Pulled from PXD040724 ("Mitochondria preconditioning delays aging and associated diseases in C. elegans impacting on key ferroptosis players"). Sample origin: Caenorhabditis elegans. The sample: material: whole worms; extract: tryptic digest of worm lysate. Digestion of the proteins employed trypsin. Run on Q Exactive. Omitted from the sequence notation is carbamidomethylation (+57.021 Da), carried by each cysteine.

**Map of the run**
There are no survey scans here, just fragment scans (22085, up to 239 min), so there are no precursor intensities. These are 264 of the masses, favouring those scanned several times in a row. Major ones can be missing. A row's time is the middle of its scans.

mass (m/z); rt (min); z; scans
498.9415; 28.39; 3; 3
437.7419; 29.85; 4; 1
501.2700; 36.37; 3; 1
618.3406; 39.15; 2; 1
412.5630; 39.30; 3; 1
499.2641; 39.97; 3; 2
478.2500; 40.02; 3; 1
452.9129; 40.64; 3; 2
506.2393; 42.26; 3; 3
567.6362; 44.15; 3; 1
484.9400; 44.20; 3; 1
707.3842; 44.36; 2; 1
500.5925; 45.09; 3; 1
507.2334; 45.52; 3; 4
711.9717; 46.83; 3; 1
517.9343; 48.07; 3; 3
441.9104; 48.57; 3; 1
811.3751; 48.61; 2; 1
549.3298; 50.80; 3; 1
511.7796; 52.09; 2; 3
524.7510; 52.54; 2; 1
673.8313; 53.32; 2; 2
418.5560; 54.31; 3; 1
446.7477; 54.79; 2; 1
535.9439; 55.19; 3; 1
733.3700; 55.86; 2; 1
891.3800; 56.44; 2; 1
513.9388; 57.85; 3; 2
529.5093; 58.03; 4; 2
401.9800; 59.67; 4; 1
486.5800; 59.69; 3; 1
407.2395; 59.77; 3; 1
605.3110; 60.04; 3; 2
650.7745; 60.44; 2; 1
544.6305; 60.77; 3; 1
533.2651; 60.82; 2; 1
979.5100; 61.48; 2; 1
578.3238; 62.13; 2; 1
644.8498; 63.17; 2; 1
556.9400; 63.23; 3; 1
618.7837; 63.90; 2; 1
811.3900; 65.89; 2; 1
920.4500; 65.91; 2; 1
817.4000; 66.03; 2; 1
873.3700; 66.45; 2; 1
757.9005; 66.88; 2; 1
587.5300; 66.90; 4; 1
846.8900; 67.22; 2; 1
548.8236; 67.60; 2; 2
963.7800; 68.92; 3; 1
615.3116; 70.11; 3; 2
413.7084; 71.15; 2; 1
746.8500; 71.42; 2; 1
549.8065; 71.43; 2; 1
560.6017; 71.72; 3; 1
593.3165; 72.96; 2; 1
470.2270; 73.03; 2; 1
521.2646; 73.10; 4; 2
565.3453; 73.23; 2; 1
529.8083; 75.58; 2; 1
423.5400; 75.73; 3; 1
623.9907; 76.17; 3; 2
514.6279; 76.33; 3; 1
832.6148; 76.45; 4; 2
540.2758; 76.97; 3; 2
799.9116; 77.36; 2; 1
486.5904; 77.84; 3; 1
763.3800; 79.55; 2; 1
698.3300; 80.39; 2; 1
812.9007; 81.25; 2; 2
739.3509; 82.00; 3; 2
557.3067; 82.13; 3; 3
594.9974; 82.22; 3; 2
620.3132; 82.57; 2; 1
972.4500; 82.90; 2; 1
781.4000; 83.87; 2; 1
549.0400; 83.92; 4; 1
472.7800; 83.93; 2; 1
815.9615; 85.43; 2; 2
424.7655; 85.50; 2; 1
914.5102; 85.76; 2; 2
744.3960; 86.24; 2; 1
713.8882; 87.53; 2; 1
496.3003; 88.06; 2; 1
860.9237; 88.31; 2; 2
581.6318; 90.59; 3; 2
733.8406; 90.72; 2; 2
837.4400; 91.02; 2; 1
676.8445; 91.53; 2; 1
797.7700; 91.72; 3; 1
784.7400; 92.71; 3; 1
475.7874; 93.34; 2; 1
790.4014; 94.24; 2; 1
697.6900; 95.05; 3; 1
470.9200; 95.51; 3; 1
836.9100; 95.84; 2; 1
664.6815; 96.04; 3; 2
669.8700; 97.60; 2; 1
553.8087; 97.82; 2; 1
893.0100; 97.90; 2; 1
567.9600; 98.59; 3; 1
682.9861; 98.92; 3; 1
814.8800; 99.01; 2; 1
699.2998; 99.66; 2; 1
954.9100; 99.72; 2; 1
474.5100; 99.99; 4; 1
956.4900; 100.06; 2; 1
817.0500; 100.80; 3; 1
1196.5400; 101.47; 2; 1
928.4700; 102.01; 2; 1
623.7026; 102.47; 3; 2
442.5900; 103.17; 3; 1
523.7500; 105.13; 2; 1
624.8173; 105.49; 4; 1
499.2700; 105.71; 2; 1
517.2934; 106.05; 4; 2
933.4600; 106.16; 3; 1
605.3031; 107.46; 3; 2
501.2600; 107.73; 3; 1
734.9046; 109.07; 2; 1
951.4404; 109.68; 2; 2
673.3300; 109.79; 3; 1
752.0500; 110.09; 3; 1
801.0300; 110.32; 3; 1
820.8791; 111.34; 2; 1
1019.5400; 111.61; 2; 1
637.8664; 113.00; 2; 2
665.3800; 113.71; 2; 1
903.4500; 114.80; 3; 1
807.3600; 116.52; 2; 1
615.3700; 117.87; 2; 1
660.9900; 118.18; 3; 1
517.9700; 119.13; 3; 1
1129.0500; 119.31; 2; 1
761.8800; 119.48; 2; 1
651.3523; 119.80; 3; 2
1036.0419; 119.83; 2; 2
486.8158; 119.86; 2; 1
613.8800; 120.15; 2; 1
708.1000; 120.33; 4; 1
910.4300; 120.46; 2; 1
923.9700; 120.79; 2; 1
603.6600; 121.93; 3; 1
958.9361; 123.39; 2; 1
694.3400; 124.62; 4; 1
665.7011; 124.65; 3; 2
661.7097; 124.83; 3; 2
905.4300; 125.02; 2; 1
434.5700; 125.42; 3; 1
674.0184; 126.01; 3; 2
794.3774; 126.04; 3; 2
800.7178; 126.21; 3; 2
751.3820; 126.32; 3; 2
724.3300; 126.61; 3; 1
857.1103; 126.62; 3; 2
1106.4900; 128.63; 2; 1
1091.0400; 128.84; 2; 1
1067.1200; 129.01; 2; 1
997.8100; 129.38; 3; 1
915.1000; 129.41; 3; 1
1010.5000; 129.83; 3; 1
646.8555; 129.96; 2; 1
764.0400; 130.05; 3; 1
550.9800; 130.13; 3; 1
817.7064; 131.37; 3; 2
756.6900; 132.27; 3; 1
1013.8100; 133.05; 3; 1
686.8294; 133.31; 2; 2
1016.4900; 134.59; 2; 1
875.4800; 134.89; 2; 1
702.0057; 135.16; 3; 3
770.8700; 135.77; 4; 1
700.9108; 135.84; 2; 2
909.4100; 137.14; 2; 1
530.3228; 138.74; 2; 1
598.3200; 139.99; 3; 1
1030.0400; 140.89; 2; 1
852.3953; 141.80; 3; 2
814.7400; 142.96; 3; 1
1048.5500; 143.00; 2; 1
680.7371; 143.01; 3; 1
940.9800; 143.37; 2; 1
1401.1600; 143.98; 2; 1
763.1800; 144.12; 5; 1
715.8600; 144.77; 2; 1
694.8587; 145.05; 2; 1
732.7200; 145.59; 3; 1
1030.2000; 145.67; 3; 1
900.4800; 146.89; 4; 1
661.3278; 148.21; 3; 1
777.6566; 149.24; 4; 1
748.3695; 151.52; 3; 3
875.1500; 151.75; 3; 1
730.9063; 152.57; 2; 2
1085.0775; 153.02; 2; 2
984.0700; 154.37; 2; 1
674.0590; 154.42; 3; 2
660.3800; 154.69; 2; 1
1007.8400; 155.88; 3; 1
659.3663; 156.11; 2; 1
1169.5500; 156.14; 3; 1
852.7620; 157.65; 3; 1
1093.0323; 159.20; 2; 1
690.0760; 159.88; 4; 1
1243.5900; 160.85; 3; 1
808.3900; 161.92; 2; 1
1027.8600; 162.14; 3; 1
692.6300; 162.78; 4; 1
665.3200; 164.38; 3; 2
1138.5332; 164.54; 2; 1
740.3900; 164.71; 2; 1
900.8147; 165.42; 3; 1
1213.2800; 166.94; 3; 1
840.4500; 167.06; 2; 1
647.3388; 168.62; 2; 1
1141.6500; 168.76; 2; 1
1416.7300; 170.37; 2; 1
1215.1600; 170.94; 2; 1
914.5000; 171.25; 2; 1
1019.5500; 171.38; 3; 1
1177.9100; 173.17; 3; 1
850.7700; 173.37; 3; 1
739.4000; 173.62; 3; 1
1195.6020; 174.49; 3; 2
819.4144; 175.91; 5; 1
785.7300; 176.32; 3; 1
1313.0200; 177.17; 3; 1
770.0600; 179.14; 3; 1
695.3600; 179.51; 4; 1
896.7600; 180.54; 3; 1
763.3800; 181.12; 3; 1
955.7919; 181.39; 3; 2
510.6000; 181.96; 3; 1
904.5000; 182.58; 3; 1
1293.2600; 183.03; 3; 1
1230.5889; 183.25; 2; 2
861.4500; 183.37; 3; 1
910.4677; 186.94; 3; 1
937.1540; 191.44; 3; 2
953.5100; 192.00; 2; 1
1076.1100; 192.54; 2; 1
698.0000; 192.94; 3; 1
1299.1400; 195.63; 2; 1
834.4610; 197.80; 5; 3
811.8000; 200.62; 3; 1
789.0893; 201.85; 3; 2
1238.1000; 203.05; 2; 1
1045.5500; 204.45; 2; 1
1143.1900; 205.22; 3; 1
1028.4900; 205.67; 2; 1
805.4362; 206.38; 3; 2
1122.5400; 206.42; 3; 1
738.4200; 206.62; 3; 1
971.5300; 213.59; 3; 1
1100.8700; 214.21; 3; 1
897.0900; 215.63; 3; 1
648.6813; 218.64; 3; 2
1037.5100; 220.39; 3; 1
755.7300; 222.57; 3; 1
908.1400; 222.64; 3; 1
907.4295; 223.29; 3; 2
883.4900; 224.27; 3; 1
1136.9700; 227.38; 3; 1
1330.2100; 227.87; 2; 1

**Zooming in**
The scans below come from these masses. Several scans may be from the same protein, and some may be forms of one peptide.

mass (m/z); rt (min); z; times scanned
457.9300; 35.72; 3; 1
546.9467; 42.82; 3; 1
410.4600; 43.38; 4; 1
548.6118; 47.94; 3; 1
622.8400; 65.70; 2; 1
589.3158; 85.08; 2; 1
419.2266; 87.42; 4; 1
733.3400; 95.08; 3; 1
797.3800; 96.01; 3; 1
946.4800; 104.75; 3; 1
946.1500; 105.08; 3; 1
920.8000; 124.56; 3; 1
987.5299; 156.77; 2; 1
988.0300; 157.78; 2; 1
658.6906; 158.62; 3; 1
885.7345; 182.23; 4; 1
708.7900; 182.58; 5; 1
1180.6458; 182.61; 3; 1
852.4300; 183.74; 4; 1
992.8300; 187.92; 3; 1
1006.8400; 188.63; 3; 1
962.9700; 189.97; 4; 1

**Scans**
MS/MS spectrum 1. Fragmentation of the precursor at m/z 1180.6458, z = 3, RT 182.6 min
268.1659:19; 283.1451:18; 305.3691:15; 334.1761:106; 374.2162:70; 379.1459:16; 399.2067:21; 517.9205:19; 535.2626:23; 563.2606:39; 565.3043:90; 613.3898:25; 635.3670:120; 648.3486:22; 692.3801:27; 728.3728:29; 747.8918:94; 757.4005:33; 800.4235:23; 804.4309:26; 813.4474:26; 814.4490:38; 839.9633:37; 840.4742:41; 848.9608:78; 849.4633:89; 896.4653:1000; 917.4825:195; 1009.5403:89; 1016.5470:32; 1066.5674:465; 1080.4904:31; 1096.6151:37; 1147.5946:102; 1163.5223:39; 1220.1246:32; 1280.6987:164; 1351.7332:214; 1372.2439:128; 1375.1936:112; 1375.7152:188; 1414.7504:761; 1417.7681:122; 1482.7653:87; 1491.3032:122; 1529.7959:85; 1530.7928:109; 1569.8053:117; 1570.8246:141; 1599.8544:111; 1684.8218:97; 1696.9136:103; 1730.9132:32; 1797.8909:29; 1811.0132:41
Ions assigned: 268.1659 [internal-PAV], 374.2162 [y3], 399.2067 [internal-PAVM], 565.3043 [y10-H2O++], 692.3801 [b14++], 747.8918 [b15-H2O++], 800.4235 [y15++], 804.4309 [b16-H2O++], 813.4474 [b16++], 839.9633 [b17-H2O++], 848.9608 [b17++], 849.4633 [b17++ 13C], 917.4825 [y8], 1016.5470 [y9], 1096.6151 [b11], 1147.5946 [y10], 1351.7332 [b27-H2O++], 1414.7504 [y13], 1599.8544 [y15], 1696.9136 [b17], 1730.9132 [y16]
Candidates: {"LSLFVTHGGLASVTELALMGKPAVMVPLFADQAR": "90%"}
Source protein: UDP-glucuronosyltransferase (ugt-22, Q9U3Q6)

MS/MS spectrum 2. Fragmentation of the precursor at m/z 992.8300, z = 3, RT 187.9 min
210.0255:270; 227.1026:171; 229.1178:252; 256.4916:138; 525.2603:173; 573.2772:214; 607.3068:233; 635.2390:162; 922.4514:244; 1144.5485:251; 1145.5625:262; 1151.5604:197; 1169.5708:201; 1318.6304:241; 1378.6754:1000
Ions assigned: 227.1026 [internal-PE], 229.1178 [b2], 607.3068 [y5], 922.4514 [y8], 1169.5708 [y20++], 1378.6754 [y12]
Candidates: {"EVLPEASFIFTNHIPLMDFPAPTFDK": "60%"}
Source protein: UDP-glucuronosyltransferase (ugt-22, Q9U3Q6), if the peptide is right

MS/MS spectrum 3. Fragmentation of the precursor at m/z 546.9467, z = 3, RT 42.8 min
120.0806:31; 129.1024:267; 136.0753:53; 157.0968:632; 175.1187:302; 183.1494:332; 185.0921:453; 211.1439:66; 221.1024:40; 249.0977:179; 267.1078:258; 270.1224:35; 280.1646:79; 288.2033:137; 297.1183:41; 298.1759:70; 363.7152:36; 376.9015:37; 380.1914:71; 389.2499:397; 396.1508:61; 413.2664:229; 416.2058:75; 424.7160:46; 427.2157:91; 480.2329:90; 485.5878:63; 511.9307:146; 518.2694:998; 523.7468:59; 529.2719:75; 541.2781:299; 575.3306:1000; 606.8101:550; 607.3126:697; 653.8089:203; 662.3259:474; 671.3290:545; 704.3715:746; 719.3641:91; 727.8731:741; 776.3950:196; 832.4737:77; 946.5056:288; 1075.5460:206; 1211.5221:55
Ions assigned: 157.0968 [a2], 175.1187 [y1], 183.1494 [internal-PI-CO], 185.0921 [b2], 211.1439 [internal-PI], 249.0977 [internal-EH-H2O], 267.1078 [internal-EH], 280.1646 [b3-H2O], 288.2033 [y2], 298.1759 [b3], 380.1914 [internal-IEH], 389.2499 [y3], 396.1508 [internal-EHE], 427.2157 [b4], 523.7468 [b9-H2O++], 529.2719 [y8-H2O++], 541.2781 [p-NH3+++], 575.3306 [y4], 606.8101 [y9++], 607.3126 [y9++ 13C], 662.3259 [y10-H2O++], 671.3290 [y10++], 704.3715 [y5], 719.3641 [y11-NH3++], 727.8731 [y11++], 776.3950 [y12++], 832.4737 [y6], 946.5056 [y7], 1075.5460 [y8]
Candidates: {"SPIEHENKEWTLR": "99%"}
Source protein: Vitellogenin-4 (vit-4, P18947)

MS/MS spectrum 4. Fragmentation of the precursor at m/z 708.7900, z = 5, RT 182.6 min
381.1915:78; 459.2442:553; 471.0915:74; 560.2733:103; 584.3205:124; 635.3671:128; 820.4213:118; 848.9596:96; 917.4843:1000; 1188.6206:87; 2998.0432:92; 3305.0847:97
Ions assigned: 459.2442 [y8++], 560.2733 [y5], 820.4213 [y7], 848.9596 [b17++], 917.4843 [y8], 1188.6206 [b24-NH3++]
Candidates: {"LSLFVTHGGLASVTELALMGKPAVMVPLFADQAR": "60%"}
Source protein: UDP-glucuronosyltransferase (ugt-22, Q9U3Q6), if the peptide is right

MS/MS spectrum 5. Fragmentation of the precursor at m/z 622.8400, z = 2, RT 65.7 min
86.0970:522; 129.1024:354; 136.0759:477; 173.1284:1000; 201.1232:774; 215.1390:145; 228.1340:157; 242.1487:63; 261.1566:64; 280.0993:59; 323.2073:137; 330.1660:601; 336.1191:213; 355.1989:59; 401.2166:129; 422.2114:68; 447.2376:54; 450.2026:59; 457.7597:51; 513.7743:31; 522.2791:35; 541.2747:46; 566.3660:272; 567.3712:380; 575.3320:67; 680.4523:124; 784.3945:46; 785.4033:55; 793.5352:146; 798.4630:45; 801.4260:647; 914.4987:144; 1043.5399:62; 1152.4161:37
Ions assigned: 86.0970 [immonium L/I], 129.1024 [y1-H2O], 173.1284 [a2], 201.1232 [b2], 261.1566 [y2], 330.1660 [b3], 355.1989 [internal-PEK], 401.2166 [y6++], 447.2376 [y3], 457.7597 [y7++], 513.7743 [y8-NH3++], 522.2791 [y8++], 541.2747 [internal-PEKW], 575.3320 [y4], 784.3945 [y6-NH3], 785.4033 [y6-NH3 13C], 801.4260 [y6], 914.4987 [y7], 1043.5399 [y8]
Candidates: {"SLELPEKWNK picked at isotope +1": "99%"}
Source protein: UDP-glucuronosyltransferase (ugt-22, Q9U3Q6)

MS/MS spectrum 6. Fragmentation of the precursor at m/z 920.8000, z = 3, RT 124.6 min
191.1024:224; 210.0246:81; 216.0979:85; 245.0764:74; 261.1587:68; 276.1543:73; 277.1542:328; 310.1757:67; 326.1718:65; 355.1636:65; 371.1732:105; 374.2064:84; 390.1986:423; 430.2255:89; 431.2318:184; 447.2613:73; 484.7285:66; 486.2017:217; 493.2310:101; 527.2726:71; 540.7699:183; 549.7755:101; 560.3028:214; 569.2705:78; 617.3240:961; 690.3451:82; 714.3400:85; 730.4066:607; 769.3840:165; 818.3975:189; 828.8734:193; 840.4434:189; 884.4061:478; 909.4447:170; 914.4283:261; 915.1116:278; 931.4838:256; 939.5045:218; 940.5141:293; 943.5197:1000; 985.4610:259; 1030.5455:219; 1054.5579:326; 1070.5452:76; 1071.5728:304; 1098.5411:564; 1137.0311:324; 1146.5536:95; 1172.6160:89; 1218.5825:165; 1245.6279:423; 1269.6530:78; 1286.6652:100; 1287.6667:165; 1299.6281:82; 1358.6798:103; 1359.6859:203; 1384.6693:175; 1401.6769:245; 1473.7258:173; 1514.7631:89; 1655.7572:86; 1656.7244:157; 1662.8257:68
Ions assigned: 216.0979 [internal-NT], 261.1587 [internal-LF], 276.1543 [y2], 390.1986 [y3], 484.7285 [b9-NH3++], 493.2310 [b9++], 540.7699 [b10-H2O++], 549.7755 [b10++], 560.3028 [y5], 569.2705 [b5], 617.3240 [y6], 730.4066 [y7], 769.3840 [b7], 884.4061 [b8], 943.5197 [y10], 985.4610 [b9], 1054.5579 [y11-NH3], 1070.5452 [a10], 1071.5728 [y11], 1098.5411 [b10], 1172.6160 [y12], 1245.6279 [b11], 1269.6530 [y13-NH3], 1286.6652 [y13], 1287.6667 [y13 13C], 1358.6798 [b12], 1359.6859 [b12 13C], 1384.6693 [y14-NH3], 1401.6769 [y14], 1473.7258 [b13], 1514.7631 [y15]
Candidates: {"GREPETVDTLFLDNTQGGVIGGINEK picked at isotope +1": "90%"}

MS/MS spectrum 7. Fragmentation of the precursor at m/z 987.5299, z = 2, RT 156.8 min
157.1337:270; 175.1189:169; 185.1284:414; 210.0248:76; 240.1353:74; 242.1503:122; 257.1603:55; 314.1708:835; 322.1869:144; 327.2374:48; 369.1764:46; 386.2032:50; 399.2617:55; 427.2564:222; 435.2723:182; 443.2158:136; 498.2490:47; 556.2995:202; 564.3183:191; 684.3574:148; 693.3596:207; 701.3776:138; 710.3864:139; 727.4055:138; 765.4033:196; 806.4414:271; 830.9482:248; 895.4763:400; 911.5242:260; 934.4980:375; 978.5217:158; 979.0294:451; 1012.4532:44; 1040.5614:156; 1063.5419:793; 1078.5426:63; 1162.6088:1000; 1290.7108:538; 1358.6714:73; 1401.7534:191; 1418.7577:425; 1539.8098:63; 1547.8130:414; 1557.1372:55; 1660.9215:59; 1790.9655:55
Ions assigned: 157.1337 [a2], 175.1189 [y1], 185.1284 [b2], 242.1503 [internal-QL], 257.1603 [internal-QK], 314.1708 [b3], 322.1869 [y2], 386.2032 [internal-EQK], 399.2617 [a4], 427.2564 [b4], 435.2723 [y3], 556.2995 [b5], 564.3183 [y4], 684.3574 [b6], 693.3596 [y5], 701.3776 [y11-NH3++], 765.4033 [y12-H2O++], 806.4414 [y6], 830.9482 [y13++], 895.4763 [y14++], 911.5242 [b8], 934.4980 [y7], 978.5217 [p-H2O++], 979.0294 [p-NH3++], 1040.5614 [b9], 1063.5419 [y8], 1162.6088 [y9], 1290.7108 [y10], 1401.7534 [y11-NH3], 1418.7577 [y11], 1539.8098 [b13], 1547.8130 [y12]
Candidates: {"AIEIEQKVEQLEEIFR": "99%"}
Source protein: Vitellogenin-4 (vit-4, P18947)

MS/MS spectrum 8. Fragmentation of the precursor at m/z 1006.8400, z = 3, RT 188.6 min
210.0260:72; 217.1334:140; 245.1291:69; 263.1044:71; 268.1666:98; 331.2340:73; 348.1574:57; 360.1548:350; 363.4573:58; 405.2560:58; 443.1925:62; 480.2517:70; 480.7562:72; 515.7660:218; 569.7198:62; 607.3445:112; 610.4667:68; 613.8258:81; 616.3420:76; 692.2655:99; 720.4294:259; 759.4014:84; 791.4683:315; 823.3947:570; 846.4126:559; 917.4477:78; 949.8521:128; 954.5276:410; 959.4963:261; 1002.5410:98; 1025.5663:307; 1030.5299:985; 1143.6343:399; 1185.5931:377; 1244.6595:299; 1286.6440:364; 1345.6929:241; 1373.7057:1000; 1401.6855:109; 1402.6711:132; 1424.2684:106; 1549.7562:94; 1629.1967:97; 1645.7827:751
Ions assigned: 217.1334 [internal-PF-CO], 245.1291 [internal-PF], 263.1044 [internal-FD], 331.2340 [y3], 348.1574 [internal-FEA], 360.1548 [internal-PFD], 480.2517 [b8++], 480.7562 [b8++ 13C], 515.7660 [b9++], 607.3445 [y5], 613.8258 [b11-H2O++], 692.2655 [internal-PFDTCA], 720.4294 [y6], 791.4683 [y7], 823.3947 [y14++], 846.4126 [b7], 917.4477 [b16++], 954.5276 [y8], 959.4963 [b8], 1002.5410 [a9], 1025.5663 [y9], 1030.5299 [b9], 1185.5931 [y10], 1244.6595 [b11], 1286.6440 [y11], 1373.7057 [b12], 1401.6855 [y12], 1645.7827 [y14]
Candidates: {"LRAENFDLAITEPFDTCAYALFEAIK": "99%"}
Source protein: UDP-glucuronosyltransferase (ugt-22, Q9U3Q6)

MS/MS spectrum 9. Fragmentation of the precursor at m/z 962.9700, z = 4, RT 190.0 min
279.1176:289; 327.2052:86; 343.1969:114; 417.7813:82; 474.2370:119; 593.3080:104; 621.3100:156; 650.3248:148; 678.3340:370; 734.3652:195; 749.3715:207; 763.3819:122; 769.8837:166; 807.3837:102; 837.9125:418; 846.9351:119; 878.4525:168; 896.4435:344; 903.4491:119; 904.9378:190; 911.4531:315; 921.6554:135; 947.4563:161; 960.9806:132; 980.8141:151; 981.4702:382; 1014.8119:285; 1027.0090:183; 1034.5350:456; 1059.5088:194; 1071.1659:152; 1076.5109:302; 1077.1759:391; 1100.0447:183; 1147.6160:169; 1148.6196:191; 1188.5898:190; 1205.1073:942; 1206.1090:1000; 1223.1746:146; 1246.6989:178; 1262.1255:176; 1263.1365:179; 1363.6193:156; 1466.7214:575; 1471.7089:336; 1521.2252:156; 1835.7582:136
Ions assigned: 279.1176 [b2], 343.1969 [internal-TQL], 474.2370 [internal-MTQL], 593.3080 [a5], 621.3100 [b5], 678.3340 [y5], 749.3715 [y6], 807.3837 [b6], 837.9125 [y15++], 896.4435 [y7], 911.4531 [y16++], 960.9806 [y17++], 980.8141 [y26+++], 1076.5109 [y28+++], 1100.0447 [y19++], 1205.1073 [y21++], 1262.1255 [y22++], 1466.7214 [y13], 1521.2252 [y27++]
Candidates: {"FMTQLWTTDNSNPLFMVFHAPAMSAIFASQCRK picked at isotope +1": "85%"}
Source protein: UDP-glucuronosyltransferase (ugt-22, Q9U3Q6)

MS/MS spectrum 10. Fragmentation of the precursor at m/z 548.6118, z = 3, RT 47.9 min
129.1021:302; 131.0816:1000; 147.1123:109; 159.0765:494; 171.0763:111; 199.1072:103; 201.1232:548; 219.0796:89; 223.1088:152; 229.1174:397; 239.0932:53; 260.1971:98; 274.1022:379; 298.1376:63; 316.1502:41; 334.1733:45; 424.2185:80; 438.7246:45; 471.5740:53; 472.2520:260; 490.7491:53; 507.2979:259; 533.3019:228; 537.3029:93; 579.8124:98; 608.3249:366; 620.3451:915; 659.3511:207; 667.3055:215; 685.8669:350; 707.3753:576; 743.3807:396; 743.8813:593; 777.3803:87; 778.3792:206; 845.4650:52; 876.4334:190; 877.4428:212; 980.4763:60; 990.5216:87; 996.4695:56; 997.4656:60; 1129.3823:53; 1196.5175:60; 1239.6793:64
Ions assigned: 129.1021 [y1-H2O], 131.0816 [a2], 147.1123 [y1], 159.0765 [b2], 260.1971 [y2], 274.1022 [b3], 507.2979 [y8++], 620.3451 [y10++], 685.8669 [y11++], 743.3807 [y12++], 743.8813 [y12++ 13C], 1239.6793 [y10]
Candidates: {"SADMPEHFKQNVLK": "90%"}
Source protein: UDP-glucuronosyltransferase (ugt-22, Q9U3Q6)

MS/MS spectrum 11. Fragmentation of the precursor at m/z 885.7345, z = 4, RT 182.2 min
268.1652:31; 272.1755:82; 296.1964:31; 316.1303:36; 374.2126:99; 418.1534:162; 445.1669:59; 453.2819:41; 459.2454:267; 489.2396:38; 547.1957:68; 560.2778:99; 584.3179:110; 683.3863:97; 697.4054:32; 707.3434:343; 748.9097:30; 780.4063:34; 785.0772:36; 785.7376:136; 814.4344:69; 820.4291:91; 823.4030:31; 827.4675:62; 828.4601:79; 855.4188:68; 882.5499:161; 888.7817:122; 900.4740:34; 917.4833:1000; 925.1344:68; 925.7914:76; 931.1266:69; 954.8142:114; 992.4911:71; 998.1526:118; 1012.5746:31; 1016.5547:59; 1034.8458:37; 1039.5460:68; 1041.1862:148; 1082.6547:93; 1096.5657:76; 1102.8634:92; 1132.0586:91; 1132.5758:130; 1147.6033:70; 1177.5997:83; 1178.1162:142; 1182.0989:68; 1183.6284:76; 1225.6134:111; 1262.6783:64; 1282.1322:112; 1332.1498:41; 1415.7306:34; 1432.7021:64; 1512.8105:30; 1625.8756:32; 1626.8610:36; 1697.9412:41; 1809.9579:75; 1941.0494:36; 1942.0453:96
The same neutral mass as scan 1, at another charge and at about the same time. Recurring here: scan 1's y3, y8, y9 and y10.
Ions assigned: 268.1652 [internal-PAV], 296.1964 [b3-H2O], 374.2126 [y3], 459.2454 [y8++], 489.2396 [y4], 560.2778 [y5], 683.3863 [b14-H2O++], 707.3434 [y6], 820.4291 [y7], 900.4740 [y8-NH3], 917.4833 [y8], 1016.5547 [y9], 1147.6033 [y10], 1183.6284 [b12], 1262.6783 [b25++], 1512.8105 [b15], 1625.8756 [b16], 1941.0494 [b19]
Candidates: {"LSLFVTHGGLASVTELALMGKPAVMVPLFADQAR": "90%"}
Source protein: UDP-glucuronosyltransferase (ugt-22, Q9U3Q6)

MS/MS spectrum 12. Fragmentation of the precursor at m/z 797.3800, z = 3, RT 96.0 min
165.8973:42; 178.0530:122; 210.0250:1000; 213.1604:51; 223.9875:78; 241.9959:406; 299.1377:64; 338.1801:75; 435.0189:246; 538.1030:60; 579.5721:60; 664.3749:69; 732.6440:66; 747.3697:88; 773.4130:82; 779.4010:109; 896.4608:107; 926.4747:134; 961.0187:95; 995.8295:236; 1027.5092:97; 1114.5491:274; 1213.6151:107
Ions assigned: 338.1801 [y2], 664.3749 [y5], 779.4010 [y6], 926.4747 [y7], 1027.5092 [y8], 1114.5491 [y9], 1213.6151 [y10]
Candidates: {"TGATCKVDQSEVSTFDNVIYR": "90%"}
Source protein: Vitellogenin-4 (vit-4, P18947) (or a close relative)

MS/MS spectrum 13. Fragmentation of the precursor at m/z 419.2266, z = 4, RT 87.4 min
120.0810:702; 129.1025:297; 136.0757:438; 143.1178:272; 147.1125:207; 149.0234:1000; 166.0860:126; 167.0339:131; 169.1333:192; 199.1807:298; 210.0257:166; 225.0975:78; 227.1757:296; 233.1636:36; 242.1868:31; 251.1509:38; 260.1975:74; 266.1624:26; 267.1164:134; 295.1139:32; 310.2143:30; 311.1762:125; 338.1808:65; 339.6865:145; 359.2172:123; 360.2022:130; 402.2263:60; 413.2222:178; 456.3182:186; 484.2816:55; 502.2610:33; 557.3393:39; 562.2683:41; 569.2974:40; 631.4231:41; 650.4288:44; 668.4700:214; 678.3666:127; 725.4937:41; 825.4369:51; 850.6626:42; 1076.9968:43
Ions assigned: 120.0810 [immonium F], 129.1025 [y1-H2O], 136.0757 [immonium Y], 147.1125 [y1], 199.1807 [a2], 225.0975 [internal-HS], 227.1757 [b2], 242.1868 [y2-H2O], 251.1509 [internal-HI], 260.1975 [y2], 311.1762 [y5++], 338.1808 [internal-SHI], 339.6865 [y6++], 413.2222 [y7++], 484.2816 [y4], 678.3666 [y6], 825.4369 [y7]
Candidates: {"ILMYTNLFGHSHIK": "99%"}
Source protein: UDP-glucuronosyltransferase (ugt-22, Q9U3Q6)

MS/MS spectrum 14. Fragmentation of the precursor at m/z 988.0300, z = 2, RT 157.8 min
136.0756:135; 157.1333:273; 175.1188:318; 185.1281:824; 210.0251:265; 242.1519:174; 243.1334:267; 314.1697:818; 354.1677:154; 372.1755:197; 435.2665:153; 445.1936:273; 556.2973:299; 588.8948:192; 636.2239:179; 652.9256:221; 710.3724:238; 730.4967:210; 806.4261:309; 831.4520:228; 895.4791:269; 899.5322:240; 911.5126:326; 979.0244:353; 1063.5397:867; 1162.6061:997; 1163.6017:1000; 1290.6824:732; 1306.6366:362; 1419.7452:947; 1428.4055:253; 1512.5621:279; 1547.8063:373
Ions assigned: 157.1333 [a2], 175.1188 [y1], 185.1281 [b2], 243.1334 [internal-IE], 314.1697 [b3], 354.1677 [internal-EIE-H2O], 372.1755 [internal-EIE], 435.2665 [y3], 556.2973 [b5], 806.4261 [y6], 895.4791 [y14++], 911.5126 [b8], 979.0244 [p-NH3++], 1063.5397 [y8], 1162.6061 [y9], 1163.6017 [y9 13C], 1290.6824 [y10], 1547.8063 [y12]
Candidates: {"AIEIEQKVEQLEEIFR picked at isotope +1": "98%"}
Source protein: Vitellogenin-4 (vit-4, P18947)

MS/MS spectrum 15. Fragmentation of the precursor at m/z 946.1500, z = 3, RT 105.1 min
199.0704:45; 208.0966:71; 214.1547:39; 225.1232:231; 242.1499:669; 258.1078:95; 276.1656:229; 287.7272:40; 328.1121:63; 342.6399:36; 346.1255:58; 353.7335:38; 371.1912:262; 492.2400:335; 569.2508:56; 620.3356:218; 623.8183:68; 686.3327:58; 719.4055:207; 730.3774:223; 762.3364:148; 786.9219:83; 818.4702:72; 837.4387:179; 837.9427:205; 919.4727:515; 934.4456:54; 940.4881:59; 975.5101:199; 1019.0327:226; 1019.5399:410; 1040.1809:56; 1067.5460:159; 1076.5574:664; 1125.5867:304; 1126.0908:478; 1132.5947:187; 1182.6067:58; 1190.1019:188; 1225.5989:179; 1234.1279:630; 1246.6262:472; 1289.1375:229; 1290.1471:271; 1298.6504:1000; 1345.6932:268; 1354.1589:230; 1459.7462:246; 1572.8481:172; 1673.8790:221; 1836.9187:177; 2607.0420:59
Ions assigned: 214.1547 [a2], 225.1232 [b2-NH3], 242.1499 [b2], 258.1078 [internal-QE], 276.1656 [y2], 328.1121 [internal-ESE-H2O], 346.1255 [internal-ESE], 371.1912 [b3], 492.2400 [y4], 569.2508 [b5-H2O], 620.3356 [y5], 623.8183 [y11++], 686.3327 [b6], 719.4055 [y6], 730.3774 [y13++], 786.9219 [y14++], 818.4702 [y7], 837.4387 [y15++], 837.9427 [y15++ 13C], 975.5101 [y17++], 1019.0327 [y18++], 1019.5399 [y18++ 13C], 1067.5460 [y19-NH3++], 1125.5867 [y20++], 1126.0908 [y20++ 13C], 1132.5947 [y10], 1190.1019 [y21++], 1246.6262 [y11], 1289.1375 [y23-H2O++], 1345.6932 [y12], 1459.7462 [y13], 1572.8481 [y14], 1673.8790 [y15], 1836.9187 [y16]
Candidates: {"LQESEVNSIYTLNVNGQEVVKSETR": "99%"}
Source protein: Vitellogenin-4 (vit-4, P18947)

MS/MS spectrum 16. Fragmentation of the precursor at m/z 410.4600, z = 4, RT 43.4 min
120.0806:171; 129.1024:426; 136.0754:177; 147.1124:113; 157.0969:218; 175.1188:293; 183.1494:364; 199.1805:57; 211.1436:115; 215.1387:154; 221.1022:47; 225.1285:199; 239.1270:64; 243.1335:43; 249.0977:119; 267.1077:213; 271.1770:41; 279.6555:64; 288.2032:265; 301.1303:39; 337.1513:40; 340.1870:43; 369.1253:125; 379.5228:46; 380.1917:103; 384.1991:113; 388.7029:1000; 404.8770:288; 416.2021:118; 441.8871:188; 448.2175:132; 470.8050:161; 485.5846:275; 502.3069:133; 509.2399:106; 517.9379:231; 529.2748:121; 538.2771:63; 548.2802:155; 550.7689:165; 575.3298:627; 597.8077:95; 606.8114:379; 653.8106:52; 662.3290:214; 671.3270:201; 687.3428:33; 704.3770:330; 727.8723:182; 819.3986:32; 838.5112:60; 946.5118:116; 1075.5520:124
The same neutral mass as scan 3, at another charge. The peaks in common include scan 3's y2, y4, y5, y7, y8, y9++, y10++ and y11++.
Ions assigned: 157.0969 [a2], 175.1188 [y1], 183.1494 [internal-PI-CO], 211.1436 [internal-PI], 215.1387 [internal-TL], 243.1335 [internal-IE], 249.0977 [internal-EH-H2O], 267.1077 [internal-EH], 271.1770 [y2-NH3], 279.6555 [y4-NH3++], 288.2032 [y2], 340.1870 [internal-PIE], 380.1917 [internal-IEH], 388.7029 [y12++++], 404.8770 [y9+++], 485.5846 [y11+++], 517.9379 [y12+++], 529.2748 [y8-H2O++], 538.2771 [y8++], 575.3298 [y4], 597.8077 [y9-H2O++], 606.8114 [y9++], 662.3290 [y10-H2O++], 671.3270 [y10++], 687.3428 [y5-NH3], 704.3770 [y5], 727.8723 [y11++], 946.5118 [y7], 1075.5520 [y8]
Candidates: {"SPIEHENKEWTLR": "99%"}
Source protein: Vitellogenin-4 (vit-4, P18947)

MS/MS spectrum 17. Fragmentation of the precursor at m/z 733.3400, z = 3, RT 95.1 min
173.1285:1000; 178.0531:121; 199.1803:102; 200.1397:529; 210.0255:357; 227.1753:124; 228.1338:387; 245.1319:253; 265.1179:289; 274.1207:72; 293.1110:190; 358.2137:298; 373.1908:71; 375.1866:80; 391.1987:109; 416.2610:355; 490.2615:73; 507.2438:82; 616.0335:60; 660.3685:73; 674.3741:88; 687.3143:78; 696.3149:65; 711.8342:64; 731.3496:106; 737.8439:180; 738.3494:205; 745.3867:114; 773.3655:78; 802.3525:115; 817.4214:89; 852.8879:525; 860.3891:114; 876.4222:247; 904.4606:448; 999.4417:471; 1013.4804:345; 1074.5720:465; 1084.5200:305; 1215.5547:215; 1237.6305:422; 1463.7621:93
Ions assigned: 173.1285 [a2], 274.1207 [internal-AMA], 373.1908 [y6++], 416.2610 [y3], 507.2438 [y8++], 687.3143 [y12++], 737.8439 [y13++], 738.3494 [y13++ 13C], 745.3867 [y6], 802.3525 [y14++], 852.8879 [y15++], 876.4222 [y7], 1013.4804 [y8], 1084.5200 [y9], 1215.5547 [y10]
Candidates: {"TVYETETSAMAHMDVDQIR picked at isotope +1": "98%"}
Source protein: Trans-sialidase (unc-44, Q17489)

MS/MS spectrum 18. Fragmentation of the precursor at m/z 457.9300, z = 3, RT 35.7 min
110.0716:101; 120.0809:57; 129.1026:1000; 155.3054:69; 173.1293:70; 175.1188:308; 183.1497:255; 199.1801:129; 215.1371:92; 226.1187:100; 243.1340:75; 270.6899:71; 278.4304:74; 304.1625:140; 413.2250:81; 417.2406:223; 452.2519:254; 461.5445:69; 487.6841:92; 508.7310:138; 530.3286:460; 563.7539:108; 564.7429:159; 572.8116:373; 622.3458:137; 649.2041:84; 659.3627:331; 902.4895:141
Ions assigned: 175.1188 [y1], 215.1371 [internal-LE-CO], 243.1340 [internal-LE], 304.1625 [y2], 413.2250 [b7-NH3++], 417.2406 [y3], 452.2519 [p-NH3+++], 530.3286 [y4], 572.8116 [y9++], 622.3458 [y10++], 659.3627 [y5], 902.4895 [y7]
Candidates: {"KVLEDKELIER": "90%"}
Source protein: UDP-glucuronosyltransferase (ugt-22, Q9U3Q6)

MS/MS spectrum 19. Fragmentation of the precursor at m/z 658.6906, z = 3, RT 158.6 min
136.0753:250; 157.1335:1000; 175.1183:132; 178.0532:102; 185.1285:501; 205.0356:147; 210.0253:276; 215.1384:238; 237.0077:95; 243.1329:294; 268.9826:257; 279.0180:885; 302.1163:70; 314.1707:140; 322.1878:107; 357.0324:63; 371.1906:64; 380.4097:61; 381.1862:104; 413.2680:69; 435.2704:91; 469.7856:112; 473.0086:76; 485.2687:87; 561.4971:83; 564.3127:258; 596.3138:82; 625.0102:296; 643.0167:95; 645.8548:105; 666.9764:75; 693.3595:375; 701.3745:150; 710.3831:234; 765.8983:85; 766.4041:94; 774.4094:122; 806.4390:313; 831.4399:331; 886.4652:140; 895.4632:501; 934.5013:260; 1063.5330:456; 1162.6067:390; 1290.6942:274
The same neutral mass as scan 7, at another charge, but 2 min later. The peaks in common include that scan's y4, y5, y6, y7, y8, y9, y10 and y14++.
Ions assigned: 157.1335 [a2], 175.1183 [y1], 185.1285 [b2], 215.1384 [internal-IE-CO], 243.1329 [internal-IE], 314.1707 [b3], 322.1878 [y2], 371.1906 [internal-IEQ], 435.2704 [y3], 485.2687 [internal-EQKV], 564.3127 [y4], 645.8548 [y10++], 693.3595 [y5], 701.3745 [y11-NH3++], 765.8983 [y12-NH3++], 766.4041 [y12-NH3++ 13C], 774.4094 [y12++], 806.4390 [y6], 886.4652 [y14-H2O++], 895.4632 [y14++], 934.5013 [y7], 1063.5330 [y8], 1162.6067 [y9], 1290.6942 [y10]
Candidates: {"AIEIEQKVEQLEEIFR": "99%"}
Source protein: Vitellogenin-4 (vit-4, P18947)

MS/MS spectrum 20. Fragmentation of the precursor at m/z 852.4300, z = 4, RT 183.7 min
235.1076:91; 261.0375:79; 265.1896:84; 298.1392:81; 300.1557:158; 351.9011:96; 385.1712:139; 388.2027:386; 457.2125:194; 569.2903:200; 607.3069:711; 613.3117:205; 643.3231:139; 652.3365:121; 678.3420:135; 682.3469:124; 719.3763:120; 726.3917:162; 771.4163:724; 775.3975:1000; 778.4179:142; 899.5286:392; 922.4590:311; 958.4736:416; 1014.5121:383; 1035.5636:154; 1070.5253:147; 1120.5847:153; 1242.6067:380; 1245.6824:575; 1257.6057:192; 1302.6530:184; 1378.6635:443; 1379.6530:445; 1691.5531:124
Ions assigned: 235.1076 [internal-SF], 298.1392 [internal-PEA], 385.1712 [internal-PEAS], 388.2027 [y7++], 457.2125 [internal-PLMD], 569.2903 [b10-H2O++], 607.3069 [y5], 643.3231 [b11-NH3++], 678.3420 [y6], 771.4163 [b6], 775.3975 [y7], 922.4590 [y8], 1014.5121 [b17++], 1242.6067 [b21++], 1302.6530 [b11], 1378.6635 [y12]
Candidates: {"SWREVLPEASFIFTNHIPLMDFPAPTFDK picked at isotope +1": "85%"}
Source protein: UDP-glucuronosyltransferase (ugt-22, Q9U3Q6)

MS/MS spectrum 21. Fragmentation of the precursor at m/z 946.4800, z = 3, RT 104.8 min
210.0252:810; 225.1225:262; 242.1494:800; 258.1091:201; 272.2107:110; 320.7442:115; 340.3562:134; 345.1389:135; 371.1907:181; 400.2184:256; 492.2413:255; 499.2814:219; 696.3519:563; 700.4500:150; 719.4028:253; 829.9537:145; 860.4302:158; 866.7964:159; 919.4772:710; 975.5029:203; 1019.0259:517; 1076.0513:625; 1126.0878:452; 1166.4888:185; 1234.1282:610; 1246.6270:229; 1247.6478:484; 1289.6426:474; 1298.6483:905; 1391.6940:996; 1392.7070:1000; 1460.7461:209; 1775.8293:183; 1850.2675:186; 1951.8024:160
Against scan 15, this peptide measures about 0.99 Da heavier. The peaks in common include scan 15's b2, b3, y4, y6 and y11. Shifted by that mass, divided by the ion's charge: scan 15's y13 to 1460.7461, y20++ to 1126.0878.
Ions assigned: 225.1225 [b2-NH3], 242.1494 [b2], 258.1091 [internal-QE], 345.1389 [internal-QES], 371.1907 [b3], 492.2413 [y4], 719.4028 [y6], 919.4772 [y16++], 1126.0878 [y20++], 1234.1282 [y22++], 1246.6270 [y11], 1289.6426 [y23-H2O++], 1298.6483 [y23++], 1460.7461 [y13]
Candidates: {"LQESEVNSIYTLN[Deamidated]VNGQEVVKSETR": "60%", "LQESEVNSIYTLNVN[Deamidated]GQEVVKSETR": "20%"}
The peaks do not settle the modification site.
Source protein: Vitellogenin-4 (vit-4, P18947), if the peptide is right

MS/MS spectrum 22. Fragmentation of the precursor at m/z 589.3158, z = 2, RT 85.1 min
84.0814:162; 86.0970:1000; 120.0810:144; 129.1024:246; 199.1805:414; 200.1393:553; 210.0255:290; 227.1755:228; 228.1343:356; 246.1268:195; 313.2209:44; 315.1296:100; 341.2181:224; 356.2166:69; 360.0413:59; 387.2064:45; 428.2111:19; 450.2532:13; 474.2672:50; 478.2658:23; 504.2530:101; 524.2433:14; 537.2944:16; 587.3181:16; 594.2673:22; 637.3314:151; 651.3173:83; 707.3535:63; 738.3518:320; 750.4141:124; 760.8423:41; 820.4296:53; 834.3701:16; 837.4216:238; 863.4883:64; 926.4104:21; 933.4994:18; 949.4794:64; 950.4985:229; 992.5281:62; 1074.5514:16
Ions assigned: 86.0970 [immonium L/I], 120.0810 [immonium F], 199.1805 [internal-IL-CO], 200.1393 [a2], 227.1755 [internal-IL], 228.1343 [b2], 313.2209 [a3], 341.2181 [b3], 504.2530 [y5], 651.3173 [y6], 738.3518 [y7], 837.4216 [y8], 950.4985 [y9]
Candidates: {"NILVSFGSNAR": "90%"}
Source protein: UDP-glucuronosyltransferase (ugt-22, Q9U3Q6)

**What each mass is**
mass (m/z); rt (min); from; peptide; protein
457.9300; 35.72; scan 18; KVLEDKELIER; ugt-22
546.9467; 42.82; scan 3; SPIEHENKEWTLR; vit-4
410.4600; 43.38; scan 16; SPIEHENKEWTLR; vit-4
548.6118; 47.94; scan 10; SADMPEHFKQNVLK; ugt-22
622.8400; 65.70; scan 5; SLELPEKWNK picked at isotope +1; ugt-22
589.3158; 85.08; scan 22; NILVSFGSNAR; ugt-22
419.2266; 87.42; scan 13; ILMYTNLFGHSHIK; ugt-22
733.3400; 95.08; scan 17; TVYETETSAMAHMDVDQIR picked at isotope +1; unc-44
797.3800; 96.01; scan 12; TGATCKVDQSEVSTFDNVIYR; vit-4 (or a close relative)
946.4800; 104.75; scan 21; LQESEVNSIYTLN[Deamidated]VNGQEVVKSETR (uncertain); vit-4, if the peptide is right
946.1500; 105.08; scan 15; LQESEVNSIYTLNVNGQEVVKSETR; vit-4
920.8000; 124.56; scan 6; GREPETVDTLFLDNTQGGVIGGINEK picked at isotope +1; -
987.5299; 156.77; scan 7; AIEIEQKVEQLEEIFR; vit-4
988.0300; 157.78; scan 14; AIEIEQKVEQLEEIFR picked at isotope +1; vit-4
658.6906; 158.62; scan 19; AIEIEQKVEQLEEIFR; vit-4
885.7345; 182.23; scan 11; LSLFVTHGGLASVTELALMGKPAVMVPLFADQAR; ugt-22
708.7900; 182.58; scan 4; LSLFVTHGGLASVTELALMGKPAVMVPLFADQAR (uncertain); ugt-22, if the peptide is right
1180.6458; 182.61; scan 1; LSLFVTHGGLASVTELALMGKPAVMVPLFADQAR; ugt-22
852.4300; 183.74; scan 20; SWREVLPEASFIFTNHIPLMDFPAPTFDK picked at isotope +1; ugt-22
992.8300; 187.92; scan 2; EVLPEASFIFTNHIPLMDFPAPTFDK (uncertain); ugt-22, if the peptide is right
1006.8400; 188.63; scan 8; LRAENFDLAITEPFDTCAYALFEAIK; ugt-22
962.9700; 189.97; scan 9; FMTQLWTTDNSNPLFMVFHAPAMSAIFASQCRK picked at isotope +1; ugt-22

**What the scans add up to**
- Scans 1, 5, 8, 9, 10, 11, 13, 18, 20 and 22: 9 peptides of UDP-glucuronosyltransferase (ugt-22, Q9U3Q6). These scans cover residues 26-39, 97-165, 244-272, 287-296, 304-328 and 373-406 of its 534 residues. Scans 2 and 4 may belong here too.
- Scans 3, 7, 12, 14, 15, 16 and 19: 4 peptides of Vitellogenin-4 (vit-4, P18947). These scans cover residues 247-271, 323-338, 1114-1126 and 1304-1324 of its 1603 residues. 1 of the peptides could also come from a close relative. Scan 21 may belong here too.